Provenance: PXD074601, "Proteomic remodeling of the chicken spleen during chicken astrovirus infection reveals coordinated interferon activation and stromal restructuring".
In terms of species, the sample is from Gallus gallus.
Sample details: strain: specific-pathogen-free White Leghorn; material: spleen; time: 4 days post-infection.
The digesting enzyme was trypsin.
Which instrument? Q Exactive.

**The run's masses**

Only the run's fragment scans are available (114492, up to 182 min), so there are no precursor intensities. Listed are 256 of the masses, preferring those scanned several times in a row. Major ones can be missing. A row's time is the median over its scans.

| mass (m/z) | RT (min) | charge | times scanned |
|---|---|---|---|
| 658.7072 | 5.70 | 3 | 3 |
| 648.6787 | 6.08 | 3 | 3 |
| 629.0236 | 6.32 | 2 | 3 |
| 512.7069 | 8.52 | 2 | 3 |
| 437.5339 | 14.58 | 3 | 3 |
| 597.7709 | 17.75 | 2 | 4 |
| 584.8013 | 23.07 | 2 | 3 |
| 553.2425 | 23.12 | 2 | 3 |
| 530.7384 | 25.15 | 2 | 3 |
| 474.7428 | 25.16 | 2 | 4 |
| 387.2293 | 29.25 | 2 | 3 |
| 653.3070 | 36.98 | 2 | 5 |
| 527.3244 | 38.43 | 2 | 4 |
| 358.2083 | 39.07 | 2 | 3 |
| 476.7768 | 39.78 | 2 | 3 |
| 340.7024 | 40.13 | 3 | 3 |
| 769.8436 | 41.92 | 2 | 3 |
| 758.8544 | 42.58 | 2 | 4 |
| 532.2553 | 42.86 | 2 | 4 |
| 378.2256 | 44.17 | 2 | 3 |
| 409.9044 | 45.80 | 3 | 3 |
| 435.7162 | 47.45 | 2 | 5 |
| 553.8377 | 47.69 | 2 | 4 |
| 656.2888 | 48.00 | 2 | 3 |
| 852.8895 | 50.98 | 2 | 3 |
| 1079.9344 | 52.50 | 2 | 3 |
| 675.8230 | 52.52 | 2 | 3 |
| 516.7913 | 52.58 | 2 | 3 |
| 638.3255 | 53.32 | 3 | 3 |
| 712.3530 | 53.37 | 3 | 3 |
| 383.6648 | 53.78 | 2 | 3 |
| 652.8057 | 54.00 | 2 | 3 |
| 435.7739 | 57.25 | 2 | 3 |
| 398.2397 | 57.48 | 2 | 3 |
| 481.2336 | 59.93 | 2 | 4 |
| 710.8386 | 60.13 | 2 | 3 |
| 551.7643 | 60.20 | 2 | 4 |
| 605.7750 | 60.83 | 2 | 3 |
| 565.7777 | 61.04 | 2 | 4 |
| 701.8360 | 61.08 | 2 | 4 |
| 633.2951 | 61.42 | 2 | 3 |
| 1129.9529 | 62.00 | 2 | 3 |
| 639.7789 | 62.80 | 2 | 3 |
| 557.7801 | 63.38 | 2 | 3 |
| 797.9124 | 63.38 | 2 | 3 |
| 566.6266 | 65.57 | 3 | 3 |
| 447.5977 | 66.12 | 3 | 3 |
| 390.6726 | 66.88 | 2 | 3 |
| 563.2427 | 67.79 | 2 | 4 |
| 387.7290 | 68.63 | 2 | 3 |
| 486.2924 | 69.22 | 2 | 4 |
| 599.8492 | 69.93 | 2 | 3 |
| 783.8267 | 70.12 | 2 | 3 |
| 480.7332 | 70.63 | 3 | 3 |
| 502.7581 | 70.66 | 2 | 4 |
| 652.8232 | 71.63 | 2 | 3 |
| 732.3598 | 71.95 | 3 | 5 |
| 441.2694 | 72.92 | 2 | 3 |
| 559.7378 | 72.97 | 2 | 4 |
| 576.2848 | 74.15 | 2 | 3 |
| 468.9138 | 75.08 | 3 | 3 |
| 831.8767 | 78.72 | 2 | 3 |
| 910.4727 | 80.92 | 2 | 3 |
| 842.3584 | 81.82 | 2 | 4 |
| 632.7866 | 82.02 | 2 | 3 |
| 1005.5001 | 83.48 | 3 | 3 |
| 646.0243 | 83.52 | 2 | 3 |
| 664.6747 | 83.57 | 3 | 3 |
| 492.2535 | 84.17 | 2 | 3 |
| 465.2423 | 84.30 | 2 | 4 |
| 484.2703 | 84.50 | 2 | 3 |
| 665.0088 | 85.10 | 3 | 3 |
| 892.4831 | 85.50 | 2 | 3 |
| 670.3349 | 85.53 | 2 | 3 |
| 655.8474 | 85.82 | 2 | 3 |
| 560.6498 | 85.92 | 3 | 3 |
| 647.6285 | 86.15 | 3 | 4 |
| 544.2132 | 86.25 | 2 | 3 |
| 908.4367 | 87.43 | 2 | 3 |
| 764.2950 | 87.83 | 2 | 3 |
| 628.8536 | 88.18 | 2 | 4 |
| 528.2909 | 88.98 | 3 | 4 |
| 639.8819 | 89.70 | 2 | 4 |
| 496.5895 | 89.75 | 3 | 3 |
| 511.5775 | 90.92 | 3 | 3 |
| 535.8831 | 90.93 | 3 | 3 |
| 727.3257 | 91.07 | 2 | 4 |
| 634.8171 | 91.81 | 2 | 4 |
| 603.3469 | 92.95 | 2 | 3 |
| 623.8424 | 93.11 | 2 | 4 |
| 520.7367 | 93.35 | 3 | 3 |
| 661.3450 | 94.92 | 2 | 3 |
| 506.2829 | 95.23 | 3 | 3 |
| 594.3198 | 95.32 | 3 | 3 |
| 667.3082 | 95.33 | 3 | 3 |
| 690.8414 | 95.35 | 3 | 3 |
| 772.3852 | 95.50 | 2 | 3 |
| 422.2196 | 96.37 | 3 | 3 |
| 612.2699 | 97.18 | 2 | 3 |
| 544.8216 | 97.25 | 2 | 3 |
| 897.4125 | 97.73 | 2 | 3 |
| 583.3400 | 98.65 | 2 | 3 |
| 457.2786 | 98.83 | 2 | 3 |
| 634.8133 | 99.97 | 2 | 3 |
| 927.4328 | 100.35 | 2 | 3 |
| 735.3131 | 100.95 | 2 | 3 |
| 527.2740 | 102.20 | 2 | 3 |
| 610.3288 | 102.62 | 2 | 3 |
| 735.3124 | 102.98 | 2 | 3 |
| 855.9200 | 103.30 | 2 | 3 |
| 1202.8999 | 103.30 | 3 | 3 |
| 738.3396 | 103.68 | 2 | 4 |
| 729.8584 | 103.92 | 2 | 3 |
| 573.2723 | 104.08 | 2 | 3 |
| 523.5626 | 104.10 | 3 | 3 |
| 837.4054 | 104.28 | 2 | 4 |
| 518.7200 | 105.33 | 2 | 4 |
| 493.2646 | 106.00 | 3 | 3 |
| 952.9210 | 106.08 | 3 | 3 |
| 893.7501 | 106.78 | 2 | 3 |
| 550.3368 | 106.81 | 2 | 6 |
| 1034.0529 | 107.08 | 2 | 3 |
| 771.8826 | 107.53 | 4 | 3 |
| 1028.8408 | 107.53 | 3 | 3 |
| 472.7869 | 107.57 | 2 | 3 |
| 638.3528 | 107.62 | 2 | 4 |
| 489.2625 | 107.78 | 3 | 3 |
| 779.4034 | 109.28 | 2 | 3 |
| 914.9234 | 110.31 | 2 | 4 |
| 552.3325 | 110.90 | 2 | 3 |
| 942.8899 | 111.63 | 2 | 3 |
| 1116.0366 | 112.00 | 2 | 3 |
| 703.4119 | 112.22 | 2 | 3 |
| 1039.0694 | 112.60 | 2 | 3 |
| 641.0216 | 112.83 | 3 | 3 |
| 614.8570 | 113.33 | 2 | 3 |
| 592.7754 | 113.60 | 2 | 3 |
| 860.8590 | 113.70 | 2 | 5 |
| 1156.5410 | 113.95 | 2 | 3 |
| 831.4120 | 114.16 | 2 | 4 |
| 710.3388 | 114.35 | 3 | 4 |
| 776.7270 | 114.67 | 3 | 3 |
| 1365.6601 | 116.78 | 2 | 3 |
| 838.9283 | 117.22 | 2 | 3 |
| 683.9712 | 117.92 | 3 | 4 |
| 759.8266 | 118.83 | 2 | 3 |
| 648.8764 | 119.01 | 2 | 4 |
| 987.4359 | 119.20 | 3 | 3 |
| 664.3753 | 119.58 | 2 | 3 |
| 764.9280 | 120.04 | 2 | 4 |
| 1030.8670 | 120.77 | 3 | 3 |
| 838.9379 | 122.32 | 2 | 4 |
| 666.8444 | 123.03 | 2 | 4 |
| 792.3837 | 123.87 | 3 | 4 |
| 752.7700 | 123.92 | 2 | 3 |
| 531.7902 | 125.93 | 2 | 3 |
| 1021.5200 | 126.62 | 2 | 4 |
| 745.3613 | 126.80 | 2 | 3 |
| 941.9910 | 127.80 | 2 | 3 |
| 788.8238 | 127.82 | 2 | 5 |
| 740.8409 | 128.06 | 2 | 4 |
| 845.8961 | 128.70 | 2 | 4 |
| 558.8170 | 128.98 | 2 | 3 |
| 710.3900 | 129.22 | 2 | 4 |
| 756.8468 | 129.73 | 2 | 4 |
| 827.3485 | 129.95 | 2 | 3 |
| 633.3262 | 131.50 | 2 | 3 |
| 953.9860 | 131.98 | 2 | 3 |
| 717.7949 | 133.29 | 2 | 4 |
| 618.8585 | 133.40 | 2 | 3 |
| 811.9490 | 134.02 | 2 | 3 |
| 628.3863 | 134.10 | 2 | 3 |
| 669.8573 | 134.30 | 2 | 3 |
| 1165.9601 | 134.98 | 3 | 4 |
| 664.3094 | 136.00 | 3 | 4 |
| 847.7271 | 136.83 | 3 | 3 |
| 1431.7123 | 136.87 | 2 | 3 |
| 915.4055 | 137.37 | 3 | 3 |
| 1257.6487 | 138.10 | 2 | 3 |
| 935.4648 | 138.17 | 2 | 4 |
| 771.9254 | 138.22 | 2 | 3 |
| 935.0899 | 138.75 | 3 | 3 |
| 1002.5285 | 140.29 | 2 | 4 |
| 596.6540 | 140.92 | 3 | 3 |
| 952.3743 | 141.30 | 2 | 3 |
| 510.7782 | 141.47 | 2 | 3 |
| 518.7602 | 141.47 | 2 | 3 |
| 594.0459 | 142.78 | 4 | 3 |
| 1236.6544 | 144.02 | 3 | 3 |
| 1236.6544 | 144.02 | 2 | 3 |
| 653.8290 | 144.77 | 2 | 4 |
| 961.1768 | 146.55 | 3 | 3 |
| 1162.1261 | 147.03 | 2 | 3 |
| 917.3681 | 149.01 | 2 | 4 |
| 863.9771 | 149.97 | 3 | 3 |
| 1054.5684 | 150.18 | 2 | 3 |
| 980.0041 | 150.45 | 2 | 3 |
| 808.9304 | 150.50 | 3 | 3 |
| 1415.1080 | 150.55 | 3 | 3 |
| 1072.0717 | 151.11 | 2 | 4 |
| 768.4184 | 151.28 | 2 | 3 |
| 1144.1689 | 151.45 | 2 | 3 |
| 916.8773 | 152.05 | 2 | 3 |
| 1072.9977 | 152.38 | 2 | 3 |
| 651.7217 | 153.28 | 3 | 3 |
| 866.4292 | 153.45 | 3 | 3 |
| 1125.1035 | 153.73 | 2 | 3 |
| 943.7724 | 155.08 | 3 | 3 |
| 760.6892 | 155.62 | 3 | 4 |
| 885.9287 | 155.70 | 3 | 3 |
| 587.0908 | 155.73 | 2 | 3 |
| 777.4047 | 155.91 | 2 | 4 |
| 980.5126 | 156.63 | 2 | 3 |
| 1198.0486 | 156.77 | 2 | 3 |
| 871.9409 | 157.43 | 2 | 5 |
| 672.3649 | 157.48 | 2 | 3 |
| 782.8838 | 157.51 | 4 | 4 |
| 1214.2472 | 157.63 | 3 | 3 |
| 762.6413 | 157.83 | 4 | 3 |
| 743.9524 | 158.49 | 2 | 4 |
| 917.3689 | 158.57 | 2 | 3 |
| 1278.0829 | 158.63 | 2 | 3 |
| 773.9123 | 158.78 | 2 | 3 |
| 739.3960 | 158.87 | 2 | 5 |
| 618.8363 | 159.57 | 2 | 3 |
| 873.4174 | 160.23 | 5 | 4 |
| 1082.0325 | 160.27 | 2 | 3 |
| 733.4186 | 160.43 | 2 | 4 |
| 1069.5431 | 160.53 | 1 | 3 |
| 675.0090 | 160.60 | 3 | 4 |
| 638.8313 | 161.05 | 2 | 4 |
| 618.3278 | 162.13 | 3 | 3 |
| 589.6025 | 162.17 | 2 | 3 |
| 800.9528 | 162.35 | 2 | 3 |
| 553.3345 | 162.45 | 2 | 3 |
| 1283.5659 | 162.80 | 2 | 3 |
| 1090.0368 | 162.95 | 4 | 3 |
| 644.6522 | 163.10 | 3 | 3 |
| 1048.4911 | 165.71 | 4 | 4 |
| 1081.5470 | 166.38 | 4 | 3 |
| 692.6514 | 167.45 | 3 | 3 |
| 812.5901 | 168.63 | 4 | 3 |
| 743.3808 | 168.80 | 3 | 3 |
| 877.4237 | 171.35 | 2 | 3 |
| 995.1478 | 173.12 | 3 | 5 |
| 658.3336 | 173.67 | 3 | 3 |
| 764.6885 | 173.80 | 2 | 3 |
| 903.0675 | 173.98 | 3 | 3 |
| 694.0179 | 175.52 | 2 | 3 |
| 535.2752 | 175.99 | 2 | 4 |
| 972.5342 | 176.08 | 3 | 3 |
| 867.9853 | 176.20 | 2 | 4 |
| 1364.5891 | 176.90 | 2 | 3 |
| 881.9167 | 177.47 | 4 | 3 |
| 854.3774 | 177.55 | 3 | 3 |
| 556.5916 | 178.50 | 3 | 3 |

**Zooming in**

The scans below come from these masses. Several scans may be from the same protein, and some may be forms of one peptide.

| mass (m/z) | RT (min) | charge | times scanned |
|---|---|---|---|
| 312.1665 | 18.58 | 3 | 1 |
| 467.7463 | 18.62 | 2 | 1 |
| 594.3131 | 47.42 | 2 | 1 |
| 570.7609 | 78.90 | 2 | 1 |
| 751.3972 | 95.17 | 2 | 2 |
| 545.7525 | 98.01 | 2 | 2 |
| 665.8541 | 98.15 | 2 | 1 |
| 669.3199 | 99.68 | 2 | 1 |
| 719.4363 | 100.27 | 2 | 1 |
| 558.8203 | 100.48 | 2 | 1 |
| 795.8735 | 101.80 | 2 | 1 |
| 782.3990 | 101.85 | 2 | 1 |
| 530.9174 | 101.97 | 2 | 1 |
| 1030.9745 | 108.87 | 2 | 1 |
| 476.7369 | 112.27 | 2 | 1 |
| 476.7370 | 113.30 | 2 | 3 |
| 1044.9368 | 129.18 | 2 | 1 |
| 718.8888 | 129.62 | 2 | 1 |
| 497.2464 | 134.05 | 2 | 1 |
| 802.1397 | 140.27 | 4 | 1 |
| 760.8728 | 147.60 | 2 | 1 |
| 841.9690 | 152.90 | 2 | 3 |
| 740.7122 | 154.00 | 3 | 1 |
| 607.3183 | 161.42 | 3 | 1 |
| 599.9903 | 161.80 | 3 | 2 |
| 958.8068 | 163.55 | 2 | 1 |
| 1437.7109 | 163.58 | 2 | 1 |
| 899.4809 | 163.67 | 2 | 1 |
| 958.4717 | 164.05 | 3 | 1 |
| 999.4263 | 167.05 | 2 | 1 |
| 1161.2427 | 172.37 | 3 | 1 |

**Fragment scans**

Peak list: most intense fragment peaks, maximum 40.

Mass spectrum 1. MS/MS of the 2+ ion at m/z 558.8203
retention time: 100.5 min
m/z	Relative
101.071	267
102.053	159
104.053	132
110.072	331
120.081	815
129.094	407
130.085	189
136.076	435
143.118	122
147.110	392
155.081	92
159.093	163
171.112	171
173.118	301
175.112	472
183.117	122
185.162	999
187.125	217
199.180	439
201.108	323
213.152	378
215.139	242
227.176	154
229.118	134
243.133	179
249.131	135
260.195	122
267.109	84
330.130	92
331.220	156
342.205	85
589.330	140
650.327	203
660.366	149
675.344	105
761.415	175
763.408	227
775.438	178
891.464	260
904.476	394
Call: VLEAEMLALK
Confidence: 90%
Protein: Merlin (RCJMB04_19i21, Q5ZJB0)
Labelled peaks:
mz,ion
102.053,imm(E)
104.053,imm(M)
130.085,y1-NH3
147.110,y1
185.162,a2
260.195,y2
330.130,internal EAE
342.205,b3
775.438,y7
904.476,y8

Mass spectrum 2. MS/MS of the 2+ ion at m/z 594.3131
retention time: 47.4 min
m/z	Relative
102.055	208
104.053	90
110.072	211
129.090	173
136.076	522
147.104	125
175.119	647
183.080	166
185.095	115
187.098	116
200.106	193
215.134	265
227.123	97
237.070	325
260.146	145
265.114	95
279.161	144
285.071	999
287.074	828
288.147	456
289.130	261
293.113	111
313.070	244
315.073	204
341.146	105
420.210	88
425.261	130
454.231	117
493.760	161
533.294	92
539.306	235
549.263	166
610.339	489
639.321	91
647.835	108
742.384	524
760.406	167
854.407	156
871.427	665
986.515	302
Call: AQPENIISEGK selected as M+2
Confidence: 65%
Protein: Sulfurtransferase (MPST, A0A8V0YPU2), if the peptide is right
Labelled peaks:
mz,ion
102.055,imm(E)
183.080,b2-NH3
200.106,b2
420.210,y4
493.760,y9^2
533.294,y5
760.406,y7
986.515,y9

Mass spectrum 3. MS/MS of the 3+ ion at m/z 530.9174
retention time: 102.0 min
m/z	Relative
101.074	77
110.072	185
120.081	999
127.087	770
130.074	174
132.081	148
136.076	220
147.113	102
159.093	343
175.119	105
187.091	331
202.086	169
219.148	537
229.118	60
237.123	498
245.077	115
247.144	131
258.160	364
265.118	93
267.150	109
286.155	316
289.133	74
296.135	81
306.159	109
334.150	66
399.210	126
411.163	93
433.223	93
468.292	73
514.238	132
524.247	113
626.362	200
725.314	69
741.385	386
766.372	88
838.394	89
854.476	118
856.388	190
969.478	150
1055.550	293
Call: TYEDILDNLDSHR
Confidence: 99%
Protein: Sulfurtransferase (MPST, A0A8V0YPU2)
Labelled peaks:
mz,ion
110.072,imm(H)
136.076,imm(Y)
175.119,y1
237.123,a2
265.118,b2
399.210,y3
514.238,y4
856.388,y7
969.478,y8
Probably mixed in: VWFVSNIDGTHIAK (3+), giving y1 147.113, b2 286.155, b3 433.223, y4 468.292, y6 626.362, y7 741.385, y8 854.476, y10 1055.550

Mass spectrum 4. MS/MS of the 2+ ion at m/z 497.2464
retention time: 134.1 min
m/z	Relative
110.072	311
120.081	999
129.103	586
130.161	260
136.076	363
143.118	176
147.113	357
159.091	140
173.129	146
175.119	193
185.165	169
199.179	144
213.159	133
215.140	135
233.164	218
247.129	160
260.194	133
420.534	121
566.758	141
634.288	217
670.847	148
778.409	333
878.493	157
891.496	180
Call: none found

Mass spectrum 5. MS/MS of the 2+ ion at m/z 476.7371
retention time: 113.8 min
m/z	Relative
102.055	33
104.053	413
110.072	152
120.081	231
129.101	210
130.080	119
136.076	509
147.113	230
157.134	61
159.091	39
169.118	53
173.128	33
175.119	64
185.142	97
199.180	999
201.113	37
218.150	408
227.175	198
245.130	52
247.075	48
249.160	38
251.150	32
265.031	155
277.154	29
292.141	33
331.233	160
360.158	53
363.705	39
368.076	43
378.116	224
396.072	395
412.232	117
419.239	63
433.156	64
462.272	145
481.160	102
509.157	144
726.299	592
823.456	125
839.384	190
Call: LLC(+45.99)DMIAK
Confidence: 99%
Protein: Macrophage migration inhibitory factor (MIF, Q02960)
Labelled peaks:
mz,ion
104.053,imm(M)
129.101,y1-H2O
147.113,y1
199.180,a2
218.150,y2
227.175,b2
245.130,internal MI
247.075,internal DM
265.031,internal C(+45.99)D
331.233,y3
360.158,internal DMI
378.116,internal LC(+45.99)D
396.072,internal C(+45.99)DM
462.272,y4
509.157,internal LC(+45.99)DM
726.299,y6
839.384,y7

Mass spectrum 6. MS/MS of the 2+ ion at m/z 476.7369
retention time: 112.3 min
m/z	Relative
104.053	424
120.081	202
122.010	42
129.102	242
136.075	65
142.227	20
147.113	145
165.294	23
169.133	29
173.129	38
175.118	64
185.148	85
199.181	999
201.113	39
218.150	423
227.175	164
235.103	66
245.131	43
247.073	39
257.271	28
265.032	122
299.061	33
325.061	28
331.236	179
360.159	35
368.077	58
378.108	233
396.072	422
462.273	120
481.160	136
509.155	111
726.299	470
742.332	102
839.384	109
Same precursor as scan 5, but 2 min earlier. Recurring here: scan 5's b2, y1, y2, y3, y4, y6 and y7.
Call: LLC(+45.99)DMIAK
Confidence: 99%
Protein: Macrophage migration inhibitory factor (MIF, Q02960)
Labelled peaks:
mz,ion
104.053,imm(M)
129.102,y1-H2O
147.113,y1
199.181,a2
218.150,y2
227.175,b2
245.131,internal MI
247.073,internal DM
265.032,internal C(+45.99)D
331.236,y3
360.159,internal DMI
396.072,internal C(+45.99)DM
462.273,y4
509.155,internal LC(+45.99)DM
726.299,y6
839.384,y7

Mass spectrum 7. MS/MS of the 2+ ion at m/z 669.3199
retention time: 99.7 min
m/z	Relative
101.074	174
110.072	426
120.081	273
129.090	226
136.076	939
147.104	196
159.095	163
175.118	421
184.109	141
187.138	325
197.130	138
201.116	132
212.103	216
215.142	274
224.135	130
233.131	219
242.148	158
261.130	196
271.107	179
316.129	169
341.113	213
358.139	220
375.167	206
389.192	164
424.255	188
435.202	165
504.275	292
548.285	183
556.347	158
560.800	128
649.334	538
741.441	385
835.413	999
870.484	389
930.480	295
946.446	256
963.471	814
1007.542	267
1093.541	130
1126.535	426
Call: NPYQWTLMER
Confidence: 99%
Protein: NADH dehydrogenase [ubiquinone] 1 alpha subcomplex subunit 1 (NDUFA1, A0A8V0YHM9)
Labelled peaks:
mz,ion
136.076,imm(Y)
175.118,y1
184.109,a2
212.103,b2
358.139,b3-NH3
375.167,b3
435.202,y3
548.285,y4
649.334,y5
835.413,y6
946.446,y7-NH3
963.471,y7
1126.535,y8

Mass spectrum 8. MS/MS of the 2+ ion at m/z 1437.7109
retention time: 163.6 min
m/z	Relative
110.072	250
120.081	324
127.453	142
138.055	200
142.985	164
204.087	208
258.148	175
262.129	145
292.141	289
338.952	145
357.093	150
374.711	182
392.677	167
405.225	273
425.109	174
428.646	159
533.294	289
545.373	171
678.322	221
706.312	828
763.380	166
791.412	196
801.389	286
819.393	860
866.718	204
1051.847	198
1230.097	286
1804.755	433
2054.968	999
Call: DGIEPGHIPGSLNMPFTSFLTESGLEK selected as M+1
Confidence: 60%
Protein: Sulfurtransferase (MPST, A0A8V0YPU2), if the peptide is right
Labelled peaks:
mz,ion
110.072,imm(H)
120.081,imm(F)
258.148,a3
292.141,internal PGH
405.225,internal PGHI
533.294,y5
706.312,b7
763.380,y7
801.389,b8-H2O
819.393,b8
1230.097,y23^2
2054.968,y19

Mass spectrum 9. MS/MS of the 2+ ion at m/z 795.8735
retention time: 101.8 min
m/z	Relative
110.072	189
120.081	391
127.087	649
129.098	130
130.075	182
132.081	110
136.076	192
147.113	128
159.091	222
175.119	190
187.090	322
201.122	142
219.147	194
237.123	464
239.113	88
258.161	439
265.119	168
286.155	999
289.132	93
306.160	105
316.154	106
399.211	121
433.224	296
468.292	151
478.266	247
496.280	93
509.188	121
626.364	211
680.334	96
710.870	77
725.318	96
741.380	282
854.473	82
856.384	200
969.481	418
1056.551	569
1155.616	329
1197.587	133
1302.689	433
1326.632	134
The same neutral mass as scan 3, in a different charge state and at about the same time. Recurring here: scan 3's b2, y1, y3, y7 and y8.
Call: TYEDILDNLDSHR
Confidence: 99%
Protein: Sulfurtransferase (MPST, A0A8V0YPU2)
Labelled peaks:
mz,ion
110.072,imm(H)
136.076,imm(Y)
175.119,y1
237.123,a2
265.119,b2
316.154,internal LDS
399.211,y3
509.188,b4
856.384,y7
969.481,y8
1197.587,y10
1326.632,y11

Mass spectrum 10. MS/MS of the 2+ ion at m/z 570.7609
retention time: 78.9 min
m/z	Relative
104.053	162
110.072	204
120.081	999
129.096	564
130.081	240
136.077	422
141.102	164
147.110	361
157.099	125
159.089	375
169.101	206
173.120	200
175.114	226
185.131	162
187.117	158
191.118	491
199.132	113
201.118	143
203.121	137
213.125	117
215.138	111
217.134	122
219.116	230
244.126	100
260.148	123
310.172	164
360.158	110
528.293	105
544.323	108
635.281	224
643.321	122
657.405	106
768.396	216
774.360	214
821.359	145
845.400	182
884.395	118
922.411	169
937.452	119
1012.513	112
Call: AFTWNMNEK
Confidence: 60%
Protein: SWI/SNF-related matrix-associated actin-dependent regulator of chromatin subfamily B member 1 (SMARCB1, Q5ZK40), if the peptide is right
Labelled peaks:
mz,ion
104.053,imm(M)
120.081,imm(F)
159.089,imm(W)
191.118,a2
219.116,b2
635.281,y5
821.359,y6
922.411,y7

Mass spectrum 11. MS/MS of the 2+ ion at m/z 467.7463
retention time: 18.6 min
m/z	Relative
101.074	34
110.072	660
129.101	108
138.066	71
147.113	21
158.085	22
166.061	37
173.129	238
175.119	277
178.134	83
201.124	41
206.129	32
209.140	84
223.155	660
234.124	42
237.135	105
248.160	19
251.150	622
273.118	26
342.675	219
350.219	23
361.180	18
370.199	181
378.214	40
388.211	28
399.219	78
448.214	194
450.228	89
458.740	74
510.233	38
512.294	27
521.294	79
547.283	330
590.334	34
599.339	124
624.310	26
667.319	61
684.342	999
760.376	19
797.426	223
Call: HLHVSADR
Confidence: 99%
Protein: Macrophage migration inhibitory factor (MIF, Q02960)
Labelled peaks:
mz,ion
110.072,imm(H)
175.119,y1
209.140,internal HV-CO
223.155,a2
237.135,internal HV
251.150,b2
273.118,y2-NH3
342.675,y6^2
350.219,internal LHV
361.180,y3
370.199,b3-H2O
388.211,b3
399.219,y7^2
448.214,y4
458.740,p-H2O^2
547.283,y5
667.319,y6-NH3
684.342,y6
760.376,b7
797.426,y7

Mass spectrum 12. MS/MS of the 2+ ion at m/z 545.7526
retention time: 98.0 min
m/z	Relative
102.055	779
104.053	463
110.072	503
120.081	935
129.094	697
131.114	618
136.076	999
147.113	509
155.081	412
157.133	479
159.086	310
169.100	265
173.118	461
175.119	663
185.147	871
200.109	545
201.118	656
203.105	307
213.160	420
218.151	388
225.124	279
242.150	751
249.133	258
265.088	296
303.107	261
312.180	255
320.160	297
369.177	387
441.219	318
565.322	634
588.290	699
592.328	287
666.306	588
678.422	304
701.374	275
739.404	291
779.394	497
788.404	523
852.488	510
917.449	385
Call: (+42.01)-MESIFHER
Confidence: 99%
Protein: Ataxin-3 (ATXN3, Q9W689)
Labelled peaks:
mz,ion
102.055,imm(E)
104.053,imm(M)
110.072,imm(H)
120.081,imm(F)
175.119,y1
441.219,y3
588.290,y4
701.374,y5
788.404,y6
917.449,y7

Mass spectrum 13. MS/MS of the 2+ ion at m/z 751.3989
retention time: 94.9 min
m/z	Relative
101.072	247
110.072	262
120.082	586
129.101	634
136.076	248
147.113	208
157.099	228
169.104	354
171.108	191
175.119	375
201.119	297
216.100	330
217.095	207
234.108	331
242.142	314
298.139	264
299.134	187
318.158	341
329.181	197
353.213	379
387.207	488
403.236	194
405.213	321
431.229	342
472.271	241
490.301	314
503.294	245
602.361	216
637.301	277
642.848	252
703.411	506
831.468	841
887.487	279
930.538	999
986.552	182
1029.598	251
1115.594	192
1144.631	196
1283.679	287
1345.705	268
Call: GVGGSDVVQTVTGGLR
Confidence: 99%
Protein: EH domain containing 4 (EHD4, F1NV47)
Labelled peaks:
mz,ion
101.072,imm(Q)
129.101,a2
157.099,b2
175.119,y1
329.181,internal VQT
503.294,y5
602.361,y6
703.411,y7
831.468,y8
930.538,y9
1029.598,y10
1144.631,y11
1345.705,y14

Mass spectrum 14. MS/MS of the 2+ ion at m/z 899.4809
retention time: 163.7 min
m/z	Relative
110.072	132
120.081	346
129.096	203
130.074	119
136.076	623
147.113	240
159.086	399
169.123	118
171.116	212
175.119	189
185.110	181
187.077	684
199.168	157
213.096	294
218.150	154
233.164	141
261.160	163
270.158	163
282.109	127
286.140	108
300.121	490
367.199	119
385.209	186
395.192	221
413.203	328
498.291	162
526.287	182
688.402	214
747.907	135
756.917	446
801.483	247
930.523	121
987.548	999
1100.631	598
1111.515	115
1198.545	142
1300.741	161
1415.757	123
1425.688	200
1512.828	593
Call: DAVPDSLLGELTQQLAK
Confidence: 99%
Protein: Macrophage migration inhibitory factor (MIF, Q02960)
Labelled peaks:
mz,ion
147.113,y1
218.150,y2
282.109,internal PDS-H2O
286.140,b3
300.121,internal PDS
413.203,internal PDSL
526.287,internal PDSLL
688.402,y6
747.907,y14-H2O^2
756.917,y14^2
801.483,y7
930.523,y8
987.548,y9
1100.631,y10
1300.741,y12
1512.828,y14

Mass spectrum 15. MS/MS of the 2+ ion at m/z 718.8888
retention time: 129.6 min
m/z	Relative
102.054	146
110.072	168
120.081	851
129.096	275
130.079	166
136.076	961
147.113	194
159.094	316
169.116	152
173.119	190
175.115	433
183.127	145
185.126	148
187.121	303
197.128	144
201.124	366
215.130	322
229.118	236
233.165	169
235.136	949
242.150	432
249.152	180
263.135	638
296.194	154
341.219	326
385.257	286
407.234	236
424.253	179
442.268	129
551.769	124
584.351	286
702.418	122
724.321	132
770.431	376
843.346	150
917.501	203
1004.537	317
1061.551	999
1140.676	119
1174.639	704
Call: VYIGSFWAQPLR
Confidence: 99%
Protein: EH domain containing 4 (EHD4, F1NV47)
Labelled peaks:
mz,ion
120.081,imm(F)
136.076,imm(Y)
159.094,imm(W)
263.135,b2
385.257,y3
584.351,y5
770.431,y6
917.501,y7
1004.537,y8
1061.551,y9
1174.639,y10

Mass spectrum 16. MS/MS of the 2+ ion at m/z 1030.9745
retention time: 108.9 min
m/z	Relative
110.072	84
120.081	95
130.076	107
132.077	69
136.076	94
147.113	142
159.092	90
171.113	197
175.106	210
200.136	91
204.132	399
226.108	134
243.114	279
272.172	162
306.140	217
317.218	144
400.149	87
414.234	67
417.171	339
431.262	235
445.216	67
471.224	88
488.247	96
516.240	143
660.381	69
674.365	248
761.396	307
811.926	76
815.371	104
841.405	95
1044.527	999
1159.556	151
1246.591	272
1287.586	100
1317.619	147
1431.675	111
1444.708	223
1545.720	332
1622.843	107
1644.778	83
Call: SSNQVNNASDPWSGWNIGK
Confidence: 99%
Protein: Sorting nexin (SNX9, A0A8V0XPM1)
Labelled peaks:
mz,ion
147.113,y1
159.092,imm(W)
171.113,internal IG
204.132,y2
317.218,y3
400.149,b4-NH3
414.234,y4-NH3
417.171,b4
431.262,y4
488.247,a5
516.240,b5
674.365,y6
761.396,y7
815.371,b8
1044.527,y9
1159.556,y10
1246.591,y11
1317.619,y12
1431.675,y13
1545.720,y14
1644.778,y15

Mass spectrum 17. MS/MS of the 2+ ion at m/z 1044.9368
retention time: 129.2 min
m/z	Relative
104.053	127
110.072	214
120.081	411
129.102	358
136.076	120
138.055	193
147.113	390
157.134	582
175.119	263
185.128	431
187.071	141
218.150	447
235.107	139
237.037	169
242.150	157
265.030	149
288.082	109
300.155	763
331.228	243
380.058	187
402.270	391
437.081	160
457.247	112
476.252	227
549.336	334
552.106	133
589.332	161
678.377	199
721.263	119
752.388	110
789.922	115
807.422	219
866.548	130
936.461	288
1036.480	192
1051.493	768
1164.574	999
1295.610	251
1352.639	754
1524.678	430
Call: LADC(+45.99)DGDGMLDEEEFALAK selected as M+1
Confidence: 99%
Protein: EH domain containing 4 (EHD4, F1NV47)
Labelled peaks:
mz,ion
104.053,imm(M)
120.081,imm(F)
129.102,y1-H2O
147.113,y1
157.134,a2
185.128,b2
187.071,internal AD
218.150,y2
237.037,internal DC(+45.99)-CO
265.030,internal DC(+45.99)
288.082,internal DGD
300.155,b3
331.228,y3
380.058,internal DC(+45.99)D
402.270,y4
437.081,internal DC(+45.99)DG
549.336,y5
678.377,y6
807.422,y7
936.461,y8
1051.493,y9
1164.574,y10
1295.610,y11
1352.639,y12
1524.678,y14

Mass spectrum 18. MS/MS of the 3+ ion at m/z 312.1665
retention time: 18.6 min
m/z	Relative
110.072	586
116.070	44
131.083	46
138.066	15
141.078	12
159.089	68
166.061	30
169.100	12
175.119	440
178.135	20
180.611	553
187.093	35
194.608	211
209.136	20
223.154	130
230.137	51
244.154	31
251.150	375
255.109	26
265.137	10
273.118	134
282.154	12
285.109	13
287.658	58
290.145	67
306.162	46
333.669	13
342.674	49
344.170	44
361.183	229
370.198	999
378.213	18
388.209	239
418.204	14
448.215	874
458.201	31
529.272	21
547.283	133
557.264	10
Same neutral mass as scan 11, in a different charge state and at about the same time. Recurring here: that scan's b2, b3, y1, y3, y4, y5 and y6^2.
Call: HLHVSADR
Confidence: 99%
Protein: Macrophage migration inhibitory factor (MIF, Q02960)
Labelled peaks:
mz,ion
110.072,imm(H)
175.119,y1
194.608,b3^2
223.154,a2
251.150,b2
265.137,y5-H2O^2
273.118,y2-NH3
287.658,b5^2
290.145,y2
306.162,p-H2O^3
333.669,y6-H2O^2
342.674,y6^2
361.183,y3
370.198,b3-H2O
388.209,b3
448.215,y4
529.272,y5-H2O
547.283,y5

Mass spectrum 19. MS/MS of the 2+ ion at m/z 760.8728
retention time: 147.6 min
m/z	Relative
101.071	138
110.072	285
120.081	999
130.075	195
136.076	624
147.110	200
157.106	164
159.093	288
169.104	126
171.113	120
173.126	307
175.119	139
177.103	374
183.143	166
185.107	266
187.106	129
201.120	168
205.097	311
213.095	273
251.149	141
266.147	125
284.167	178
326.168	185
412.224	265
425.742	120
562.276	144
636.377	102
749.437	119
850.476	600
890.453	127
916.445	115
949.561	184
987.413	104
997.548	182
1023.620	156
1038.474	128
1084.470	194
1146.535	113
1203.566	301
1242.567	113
Call: GFLGC(+45.99)FPDIIGAHK
Confidence: 99%
Protein: Sorting nexin (SNX9, A0A8V0XPM1)
Labelled peaks:
mz,ion
110.072,imm(H)
120.081,imm(F)
147.110,y1
171.113,internal LG
177.103,a2
205.097,b2
284.167,y2
326.168,internal PDI
412.224,y4
425.742,y8^2
850.476,y8
997.548,y9
1146.535,y10
1203.566,y11

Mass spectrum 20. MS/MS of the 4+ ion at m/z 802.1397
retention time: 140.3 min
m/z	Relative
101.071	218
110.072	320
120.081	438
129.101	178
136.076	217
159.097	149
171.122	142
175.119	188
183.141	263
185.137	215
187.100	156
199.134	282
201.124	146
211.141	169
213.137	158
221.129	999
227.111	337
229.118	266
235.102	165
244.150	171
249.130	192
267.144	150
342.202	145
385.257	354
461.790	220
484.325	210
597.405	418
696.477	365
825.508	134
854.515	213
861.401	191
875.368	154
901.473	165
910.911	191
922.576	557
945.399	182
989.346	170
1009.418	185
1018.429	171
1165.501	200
Call: TFPLC(+45.99)FDDHDPAVIHENASQPEVLVPIR
Confidence: 90%
Protein: SWI/SNF-related matrix-associated actin-dependent regulator of chromatin subfamily B member 1 (SMARCB1, Q5ZK40)
Labelled peaks:
mz,ion
101.071,imm(Q)
110.072,imm(H)
120.081,imm(F)
175.119,y1
201.124,internal EV-CO
221.129,a2
229.118,internal EV
342.202,internal EVL
385.257,y3
461.790,y8^2
484.325,y4
597.405,y5
696.477,y6
922.576,y8

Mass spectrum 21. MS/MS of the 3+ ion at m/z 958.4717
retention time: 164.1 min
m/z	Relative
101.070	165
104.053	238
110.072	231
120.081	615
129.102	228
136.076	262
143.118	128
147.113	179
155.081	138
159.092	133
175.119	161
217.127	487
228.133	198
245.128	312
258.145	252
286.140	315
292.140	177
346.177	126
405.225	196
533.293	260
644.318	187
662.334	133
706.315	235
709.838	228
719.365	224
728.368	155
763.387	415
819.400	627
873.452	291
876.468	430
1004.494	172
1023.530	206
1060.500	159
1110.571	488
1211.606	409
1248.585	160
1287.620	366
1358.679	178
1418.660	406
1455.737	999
Call: DGIEPGHIPGSLNMPFTSFLTESGLEK
Confidence: 99%
Protein: Sulfurtransferase (MPST, A0A8V0YPU2)
Labelled peaks:
mz,ion
104.053,imm(M)
110.072,imm(H)
120.081,imm(F)
129.102,y1-H2O
147.113,y1
155.081,internal PG
228.133,internal LN
245.128,internal PF
258.145,a3
286.140,b3
292.140,internal PGH
346.177,internal PFT
405.225,internal PGHI
533.293,y5
644.318,b13^2
662.334,y6
706.315,b7
709.838,b14^2
719.365,y13-H2O^2
728.368,y13^2
763.387,y7
819.400,b8
876.468,y8
1023.530,y9
1060.500,b11
1110.571,y10
1211.606,y11
1287.620,b13
1358.679,y12
1418.660,b14
1455.737,y13

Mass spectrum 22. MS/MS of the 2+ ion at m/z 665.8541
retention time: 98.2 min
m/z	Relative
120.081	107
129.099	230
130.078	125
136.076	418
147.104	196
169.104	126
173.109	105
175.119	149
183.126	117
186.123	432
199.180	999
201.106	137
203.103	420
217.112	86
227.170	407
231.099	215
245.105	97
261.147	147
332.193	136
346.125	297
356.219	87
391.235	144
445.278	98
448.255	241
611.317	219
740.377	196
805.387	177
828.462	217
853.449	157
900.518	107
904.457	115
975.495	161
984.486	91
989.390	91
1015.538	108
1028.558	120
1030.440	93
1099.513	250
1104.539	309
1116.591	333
Call: LIEAVDNMLANK
Confidence: 99%
Protein: EH domain containing 4 (EHD4, F1NV47)
Labelled peaks:
mz,ion
199.180,a2
332.193,y3
356.219,b3
445.278,y4
805.387,y7
904.457,y8
975.495,y9
1104.539,y10

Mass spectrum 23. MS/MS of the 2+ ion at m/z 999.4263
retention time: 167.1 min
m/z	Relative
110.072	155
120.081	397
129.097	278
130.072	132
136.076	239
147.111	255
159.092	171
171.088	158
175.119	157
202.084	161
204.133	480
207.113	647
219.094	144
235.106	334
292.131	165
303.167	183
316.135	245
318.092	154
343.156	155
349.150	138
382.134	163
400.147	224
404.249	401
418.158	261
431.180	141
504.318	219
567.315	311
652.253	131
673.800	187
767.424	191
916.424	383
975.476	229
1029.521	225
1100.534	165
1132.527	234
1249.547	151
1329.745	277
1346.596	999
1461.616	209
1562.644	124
Call: SFGGSTDPC(+45.99)ALC(+45.99)SLYSIGK
Confidence: 99%
Protein: Macrophage migration inhibitory factor (MIF, Q02960)
Labelled peaks:
mz,ion
120.081,imm(F)
136.076,imm(Y)
147.111,y1
202.084,internal GGS
204.133,y2
207.113,a2
235.106,b2
292.131,b3
318.092,internal PC(+45.99)A
349.150,b4
404.249,y4
431.180,internal PC(+45.99)AL
567.315,y5
652.253,b7
673.800,y12^2
767.424,y7
916.424,y8
1029.521,y9
1100.534,y10
1249.547,y11
1346.596,y12
1461.616,y13
1562.644,y14

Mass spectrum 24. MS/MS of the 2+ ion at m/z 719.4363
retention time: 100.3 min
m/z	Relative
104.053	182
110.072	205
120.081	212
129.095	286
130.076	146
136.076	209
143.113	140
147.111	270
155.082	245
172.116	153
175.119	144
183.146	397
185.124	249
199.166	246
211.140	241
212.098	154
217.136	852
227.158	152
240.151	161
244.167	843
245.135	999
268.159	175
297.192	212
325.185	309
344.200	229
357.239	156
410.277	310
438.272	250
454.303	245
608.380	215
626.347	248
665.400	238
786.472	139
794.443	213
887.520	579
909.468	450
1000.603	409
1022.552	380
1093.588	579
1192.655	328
Call: not identified

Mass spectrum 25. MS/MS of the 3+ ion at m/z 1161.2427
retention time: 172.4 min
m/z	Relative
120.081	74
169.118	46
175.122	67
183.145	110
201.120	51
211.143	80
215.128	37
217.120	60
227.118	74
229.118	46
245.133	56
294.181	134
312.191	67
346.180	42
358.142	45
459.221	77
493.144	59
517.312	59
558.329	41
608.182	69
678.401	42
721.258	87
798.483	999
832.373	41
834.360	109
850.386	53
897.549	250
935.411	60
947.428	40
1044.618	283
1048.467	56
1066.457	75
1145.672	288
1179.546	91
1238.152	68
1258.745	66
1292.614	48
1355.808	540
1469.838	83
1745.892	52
Call: LMTPEMFSEILC(+45.99)DDLDLNPLTFVPAIASAIR
Confidence: 99%
Protein: SWI/SNF-related matrix-associated actin-dependent regulator of chromatin subfamily B member 1 (SMARCB1, Q5ZK40)
Labelled peaks:
mz,ion
120.081,imm(F)
175.122,y1
211.143,internal PL
215.128,y4-NH3^2
227.118,b2-H2O
229.118,internal DL
245.133,b2
294.181,internal PLT-H2O
312.191,internal PLT
346.180,b3
358.142,internal PEM
493.144,internal LC(+45.99)DD
517.312,y5
558.329,internal PLTFV
678.401,y13^2
798.483,y8
832.373,b7-H2O
850.386,b7
897.549,y9
1044.618,y10
1048.467,b9-H2O
1066.457,b9
1145.672,y11
1179.546,b10
1258.745,y12
1292.614,b11
1355.808,y13
1469.838,y14

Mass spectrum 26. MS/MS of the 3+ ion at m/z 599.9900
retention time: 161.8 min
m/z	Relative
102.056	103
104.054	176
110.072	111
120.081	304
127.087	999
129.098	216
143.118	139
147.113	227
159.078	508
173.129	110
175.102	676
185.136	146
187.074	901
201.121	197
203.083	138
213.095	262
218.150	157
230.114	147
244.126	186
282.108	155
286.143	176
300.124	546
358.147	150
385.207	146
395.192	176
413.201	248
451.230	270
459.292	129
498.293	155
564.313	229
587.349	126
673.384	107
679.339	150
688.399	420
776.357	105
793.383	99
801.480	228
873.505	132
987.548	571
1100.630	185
Same neutral mass as scan 14, at another charge, but 2 min earlier. Shared peaks include that scan's b3, y1, y2, y6, y7, y9 and y10.
Call: DAVPDSLLGELTQQLAK
Confidence: 99%
Protein: Macrophage migration inhibitory factor (MIF, Q02960)
Labelled peaks:
mz,ion
102.056,imm(E)
147.113,y1
159.078,a2
187.074,b2
201.121,y2-NH3
218.150,y2
286.143,b3
413.201,internal PDSL
459.292,y4
587.349,y5
688.399,y6
801.480,y7
987.548,y9
1100.630,y10

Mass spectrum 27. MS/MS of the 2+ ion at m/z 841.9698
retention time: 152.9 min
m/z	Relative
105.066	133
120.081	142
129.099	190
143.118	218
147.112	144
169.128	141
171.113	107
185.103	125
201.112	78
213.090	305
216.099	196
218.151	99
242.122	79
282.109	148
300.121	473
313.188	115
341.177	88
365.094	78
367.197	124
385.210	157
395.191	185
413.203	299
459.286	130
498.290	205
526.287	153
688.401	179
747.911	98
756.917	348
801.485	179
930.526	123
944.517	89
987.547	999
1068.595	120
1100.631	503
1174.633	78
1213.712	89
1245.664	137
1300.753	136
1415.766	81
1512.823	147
Compared with scan 14, this peptide measures about 115.02 Da lighter. The peaks in common include scan 14's y6, y7, y8, y9, y10, y12, y14 and y14^2. Shifted by that mass: scan 14's b3 to 171.113 (b2 here).
Call: AVPDSLLGELTQQLAK
Confidence: 99%
Protein: Macrophage migration inhibitory factor (MIF, Q02960)
Labelled peaks:
mz,ion
143.118,a2
147.112,y1
171.113,b2
218.151,y2
282.109,internal PDS-H2O
300.121,internal PDS
313.188,internal QLA
413.203,internal PDSL
459.286,y4
526.287,internal PDSLL
688.401,y6
747.911,y14-H2O^2
756.917,y14^2
801.485,y7
930.526,y8
987.547,y9
1100.631,y10
1213.712,y11
1300.753,y12
1415.766,y13
1512.823,y14

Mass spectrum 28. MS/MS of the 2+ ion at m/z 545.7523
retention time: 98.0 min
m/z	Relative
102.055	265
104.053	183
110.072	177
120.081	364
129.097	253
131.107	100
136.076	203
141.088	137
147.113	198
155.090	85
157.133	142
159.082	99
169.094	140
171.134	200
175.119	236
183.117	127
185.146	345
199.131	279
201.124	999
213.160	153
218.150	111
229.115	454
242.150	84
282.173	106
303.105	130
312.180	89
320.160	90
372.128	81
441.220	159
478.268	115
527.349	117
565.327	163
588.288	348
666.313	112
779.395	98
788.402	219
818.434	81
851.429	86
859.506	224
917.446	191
The same precursor as scan 12 and at about the same time. Recurring here: scan 12's y1, y3, y4, y6 and y7.
Call: (+42.01)-MESIFHER
Confidence: 99%
Protein: Ataxin-3 (ATXN3, Q9W689)
Labelled peaks:
mz,ion
102.055,imm(E)
104.053,imm(M)
110.072,imm(H)
120.081,imm(F)
175.119,y1
441.220,y3
588.288,y4
788.402,y6
917.446,y7

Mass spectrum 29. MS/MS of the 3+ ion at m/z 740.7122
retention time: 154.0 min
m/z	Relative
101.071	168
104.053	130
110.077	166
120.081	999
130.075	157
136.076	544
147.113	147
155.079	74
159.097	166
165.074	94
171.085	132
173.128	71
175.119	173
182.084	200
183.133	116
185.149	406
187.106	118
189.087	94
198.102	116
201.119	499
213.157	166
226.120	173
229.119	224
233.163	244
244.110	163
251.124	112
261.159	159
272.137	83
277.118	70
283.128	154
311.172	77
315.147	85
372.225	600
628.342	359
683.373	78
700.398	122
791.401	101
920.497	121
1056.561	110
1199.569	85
Call: LFEAEAQDLFQDIQSLPQK
Confidence: 75%
Protein: EH domain containing 4 (EHD4, F1NV47), if the peptide is right
Labelled peaks:
mz,ion
101.071,imm(Q)
120.081,imm(F)
147.113,y1
233.163,a2
261.159,b2
372.225,y3
683.373,y6-NH3
700.398,y6
1056.561,y9

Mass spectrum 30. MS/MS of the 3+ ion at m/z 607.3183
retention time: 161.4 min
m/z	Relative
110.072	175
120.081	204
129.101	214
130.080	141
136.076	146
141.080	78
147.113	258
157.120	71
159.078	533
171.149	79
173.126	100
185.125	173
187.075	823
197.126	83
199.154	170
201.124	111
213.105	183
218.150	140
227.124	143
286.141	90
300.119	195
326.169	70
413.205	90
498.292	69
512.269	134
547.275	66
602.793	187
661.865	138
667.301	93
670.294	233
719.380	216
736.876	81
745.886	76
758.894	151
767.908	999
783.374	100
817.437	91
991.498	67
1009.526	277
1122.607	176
Compared with scan 26, this peptide measures about 21.98 Da heavier. Shared peaks include scan 26's b2, b3, y1 and y2. Moved by the same mass: scan 26's y9 to 1009.526, y10 to 1122.607.
Call: DAVPDSLLGELTQQLAK, carrying a sodium ion in place of a proton (+21.982 Da) at an undetermined site
Confidence: 90%
Protein: Macrophage migration inhibitory factor (MIF, Q02960)
Labelled peaks:
mz,ion
129.101,y1-H2O
147.113,y1
159.078,a2
187.075,b2
197.126,internal VP
201.124,y2-NH3
218.150,y2
286.141,b3
300.119,internal PDS
413.205,internal PDSL
661.865,y12^2
719.380,y13^2
758.894,y14-H2O^2
767.908,y14^2
817.437,y15^2
1009.526,y9
1122.607,y10

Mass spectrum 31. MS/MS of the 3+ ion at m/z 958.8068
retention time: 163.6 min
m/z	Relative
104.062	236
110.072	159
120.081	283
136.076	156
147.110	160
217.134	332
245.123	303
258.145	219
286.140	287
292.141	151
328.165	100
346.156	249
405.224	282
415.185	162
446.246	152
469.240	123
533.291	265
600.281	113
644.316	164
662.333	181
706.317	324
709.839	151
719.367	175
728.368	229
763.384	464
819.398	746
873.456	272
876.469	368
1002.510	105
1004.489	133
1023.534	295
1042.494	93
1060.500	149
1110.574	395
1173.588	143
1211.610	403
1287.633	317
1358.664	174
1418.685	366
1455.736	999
Call: DGIEPGHIPGSLNMPFTSFLTESGLEK selected as M+1
Confidence: 99%
Protein: Sulfurtransferase (MPST, A0A8V0YPU2)
Labelled peaks:
mz,ion
110.072,imm(H)
120.081,imm(F)
147.110,y1
258.145,a3
286.140,b3
292.141,internal PGH
405.224,internal PGHI
415.185,b4
469.240,internal PGSLN
533.291,y5
600.281,internal PGSLNM
644.316,b13^2
662.333,y6
706.317,b7
709.839,b14^2
719.367,y13-H2O^2
728.368,y13^2
763.384,y7
819.398,b8
876.469,y8
1023.534,y9
1042.494,b11-H2O
1060.500,b11
1110.574,y10
1173.588,b12
1211.610,y11
1287.633,b13
1358.664,y12
1418.685,b14
1455.736,y13

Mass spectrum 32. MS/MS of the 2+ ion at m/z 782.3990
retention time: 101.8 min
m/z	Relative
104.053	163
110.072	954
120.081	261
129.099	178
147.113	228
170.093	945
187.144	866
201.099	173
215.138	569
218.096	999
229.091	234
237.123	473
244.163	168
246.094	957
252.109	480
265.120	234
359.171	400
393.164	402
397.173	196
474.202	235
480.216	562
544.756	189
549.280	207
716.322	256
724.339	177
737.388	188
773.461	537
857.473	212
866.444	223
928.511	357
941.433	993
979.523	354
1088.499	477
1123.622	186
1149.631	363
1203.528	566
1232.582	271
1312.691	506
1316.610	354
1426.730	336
Call: HNYGILESFTVQR
Confidence: 90%
Protein: MHC class II beta (B6RCN6)
Labelled peaks:
mz,ion
110.072,imm(H)
120.081,imm(F)
252.109,b2
737.388,y6
866.444,y7
979.523,y8
1149.631,y10
1312.691,y11
1426.730,y12

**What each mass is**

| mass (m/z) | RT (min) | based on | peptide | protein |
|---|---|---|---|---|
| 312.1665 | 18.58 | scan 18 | HLHVSADR | MIF |
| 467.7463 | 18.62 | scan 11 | HLHVSADR | MIF |
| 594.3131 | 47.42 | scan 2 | AQPENIISEGK selected as M+2 (uncertain) | MPST, if the peptide is right |
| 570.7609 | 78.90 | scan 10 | AFTWNMNEK (uncertain) | SMARCB1, if the peptide is right |
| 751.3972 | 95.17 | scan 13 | GVGGSDVVQTVTGGLR | EHD4 |
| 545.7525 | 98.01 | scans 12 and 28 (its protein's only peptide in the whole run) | (+42.01)-MESIFHER | ATXN3 (rests on one peptide) |
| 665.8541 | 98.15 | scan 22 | LIEAVDNMLANK | EHD4 |
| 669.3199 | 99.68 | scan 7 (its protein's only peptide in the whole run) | NPYQWTLMER | NDUFA1 (rests on one peptide) |
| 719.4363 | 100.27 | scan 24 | unknown | - |
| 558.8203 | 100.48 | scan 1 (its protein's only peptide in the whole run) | VLEAEMLALK | Merlin (Q5ZJB0) (rests on one peptide) |
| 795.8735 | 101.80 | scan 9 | TYEDILDNLDSHR | MPST |
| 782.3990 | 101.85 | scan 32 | HNYGILESFTVQR | MHC class II beta (B6RCN6) |
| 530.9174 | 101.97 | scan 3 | TYEDILDNLDSHR | MPST |
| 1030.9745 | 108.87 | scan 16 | SSNQVNNASDPWSGWNIGK | SNX9 |
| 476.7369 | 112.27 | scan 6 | LLC(+45.99)DMIAK | MIF |
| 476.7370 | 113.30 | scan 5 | LLC(+45.99)DMIAK | MIF |
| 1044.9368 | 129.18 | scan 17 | LADC(+45.99)DGDGMLDEEEFALAK selected as M+1 | EHD4 |
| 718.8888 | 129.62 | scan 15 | VYIGSFWAQPLR | EHD4 |
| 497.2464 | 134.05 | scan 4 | unknown | - |
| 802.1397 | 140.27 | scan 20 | TFPLC(+45.99)FDDHDPAVIHENASQPEVLVPIR | SMARCB1 |
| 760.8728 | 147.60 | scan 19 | GFLGC(+45.99)FPDIIGAHK | SNX9 |
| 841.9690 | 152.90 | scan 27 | AVPDSLLGELTQQLAK | MIF |
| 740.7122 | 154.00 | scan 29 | LFEAEAQDLFQDIQSLPQK (uncertain) | EHD4, if the peptide is right |
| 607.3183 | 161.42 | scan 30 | DAVPDSLLGELTQQLAK, carrying a sodium ion in place of a proton (+21.982 Da) at an undetermined site | MIF |
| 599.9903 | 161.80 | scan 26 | DAVPDSLLGELTQQLAK | MIF |
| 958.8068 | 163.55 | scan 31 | DGIEPGHIPGSLNMPFTSFLTESGLEK selected as M+1 | MPST |
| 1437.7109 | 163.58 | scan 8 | DGIEPGHIPGSLNMPFTSFLTESGLEK selected as M+1 (uncertain) | MPST, if the peptide is right |
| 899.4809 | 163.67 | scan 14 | DAVPDSLLGELTQQLAK | MIF |
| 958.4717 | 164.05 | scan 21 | DGIEPGHIPGSLNMPFTSFLTESGLEK | MPST |
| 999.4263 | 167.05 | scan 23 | SFGGSTDPC(+45.99)ALC(+45.99)SLYSIGK | MIF |
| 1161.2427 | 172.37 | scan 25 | LMTPEMFSEILC(+45.99)DDLDLNPLTFVPAIASAIR | SMARCB1 |

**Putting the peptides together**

- Scans 3, 9, 21 and 31: 2 peptides of Sulfurtransferase (MPST, A0A8V0YPU2). These scans cover residues 215-227 and 248-274 of its 347 residues. Scans 2 and 8 may belong here too.
- Scans 5, 6, 11, 14, 18, 23, 26, 27 and 30: 5 peptides of Macrophage migration inhibitory factor (MIF, Q02960). These scans cover residues 13-29, 49-67 and 79-94 of its 115 residues.
- Scans 13, 15, 17 and 22: 4 peptides of EH domain containing 4 (EHD4, F1NV47). These scans cover residues 15-30, 256-267, 382-393 and 491-509 of its 542 residues. Scan 29 may belong here too.
- Scans 16 and 19: 2 peptides of Sorting nexin (SNX9, A0A8V0XPM1). These scans cover residues 110-128 and 517-530 of its 614 residues.
- Scans 20 and 25: 2 peptides of SWI/SNF-related matrix-associated actin-dependent regulator of chromatin subfamily B member 1 (SMARCB1, Q5ZK40). These scans cover residues 164-191 and 213-243 of its 386 residues. Scan 10 may belong here too.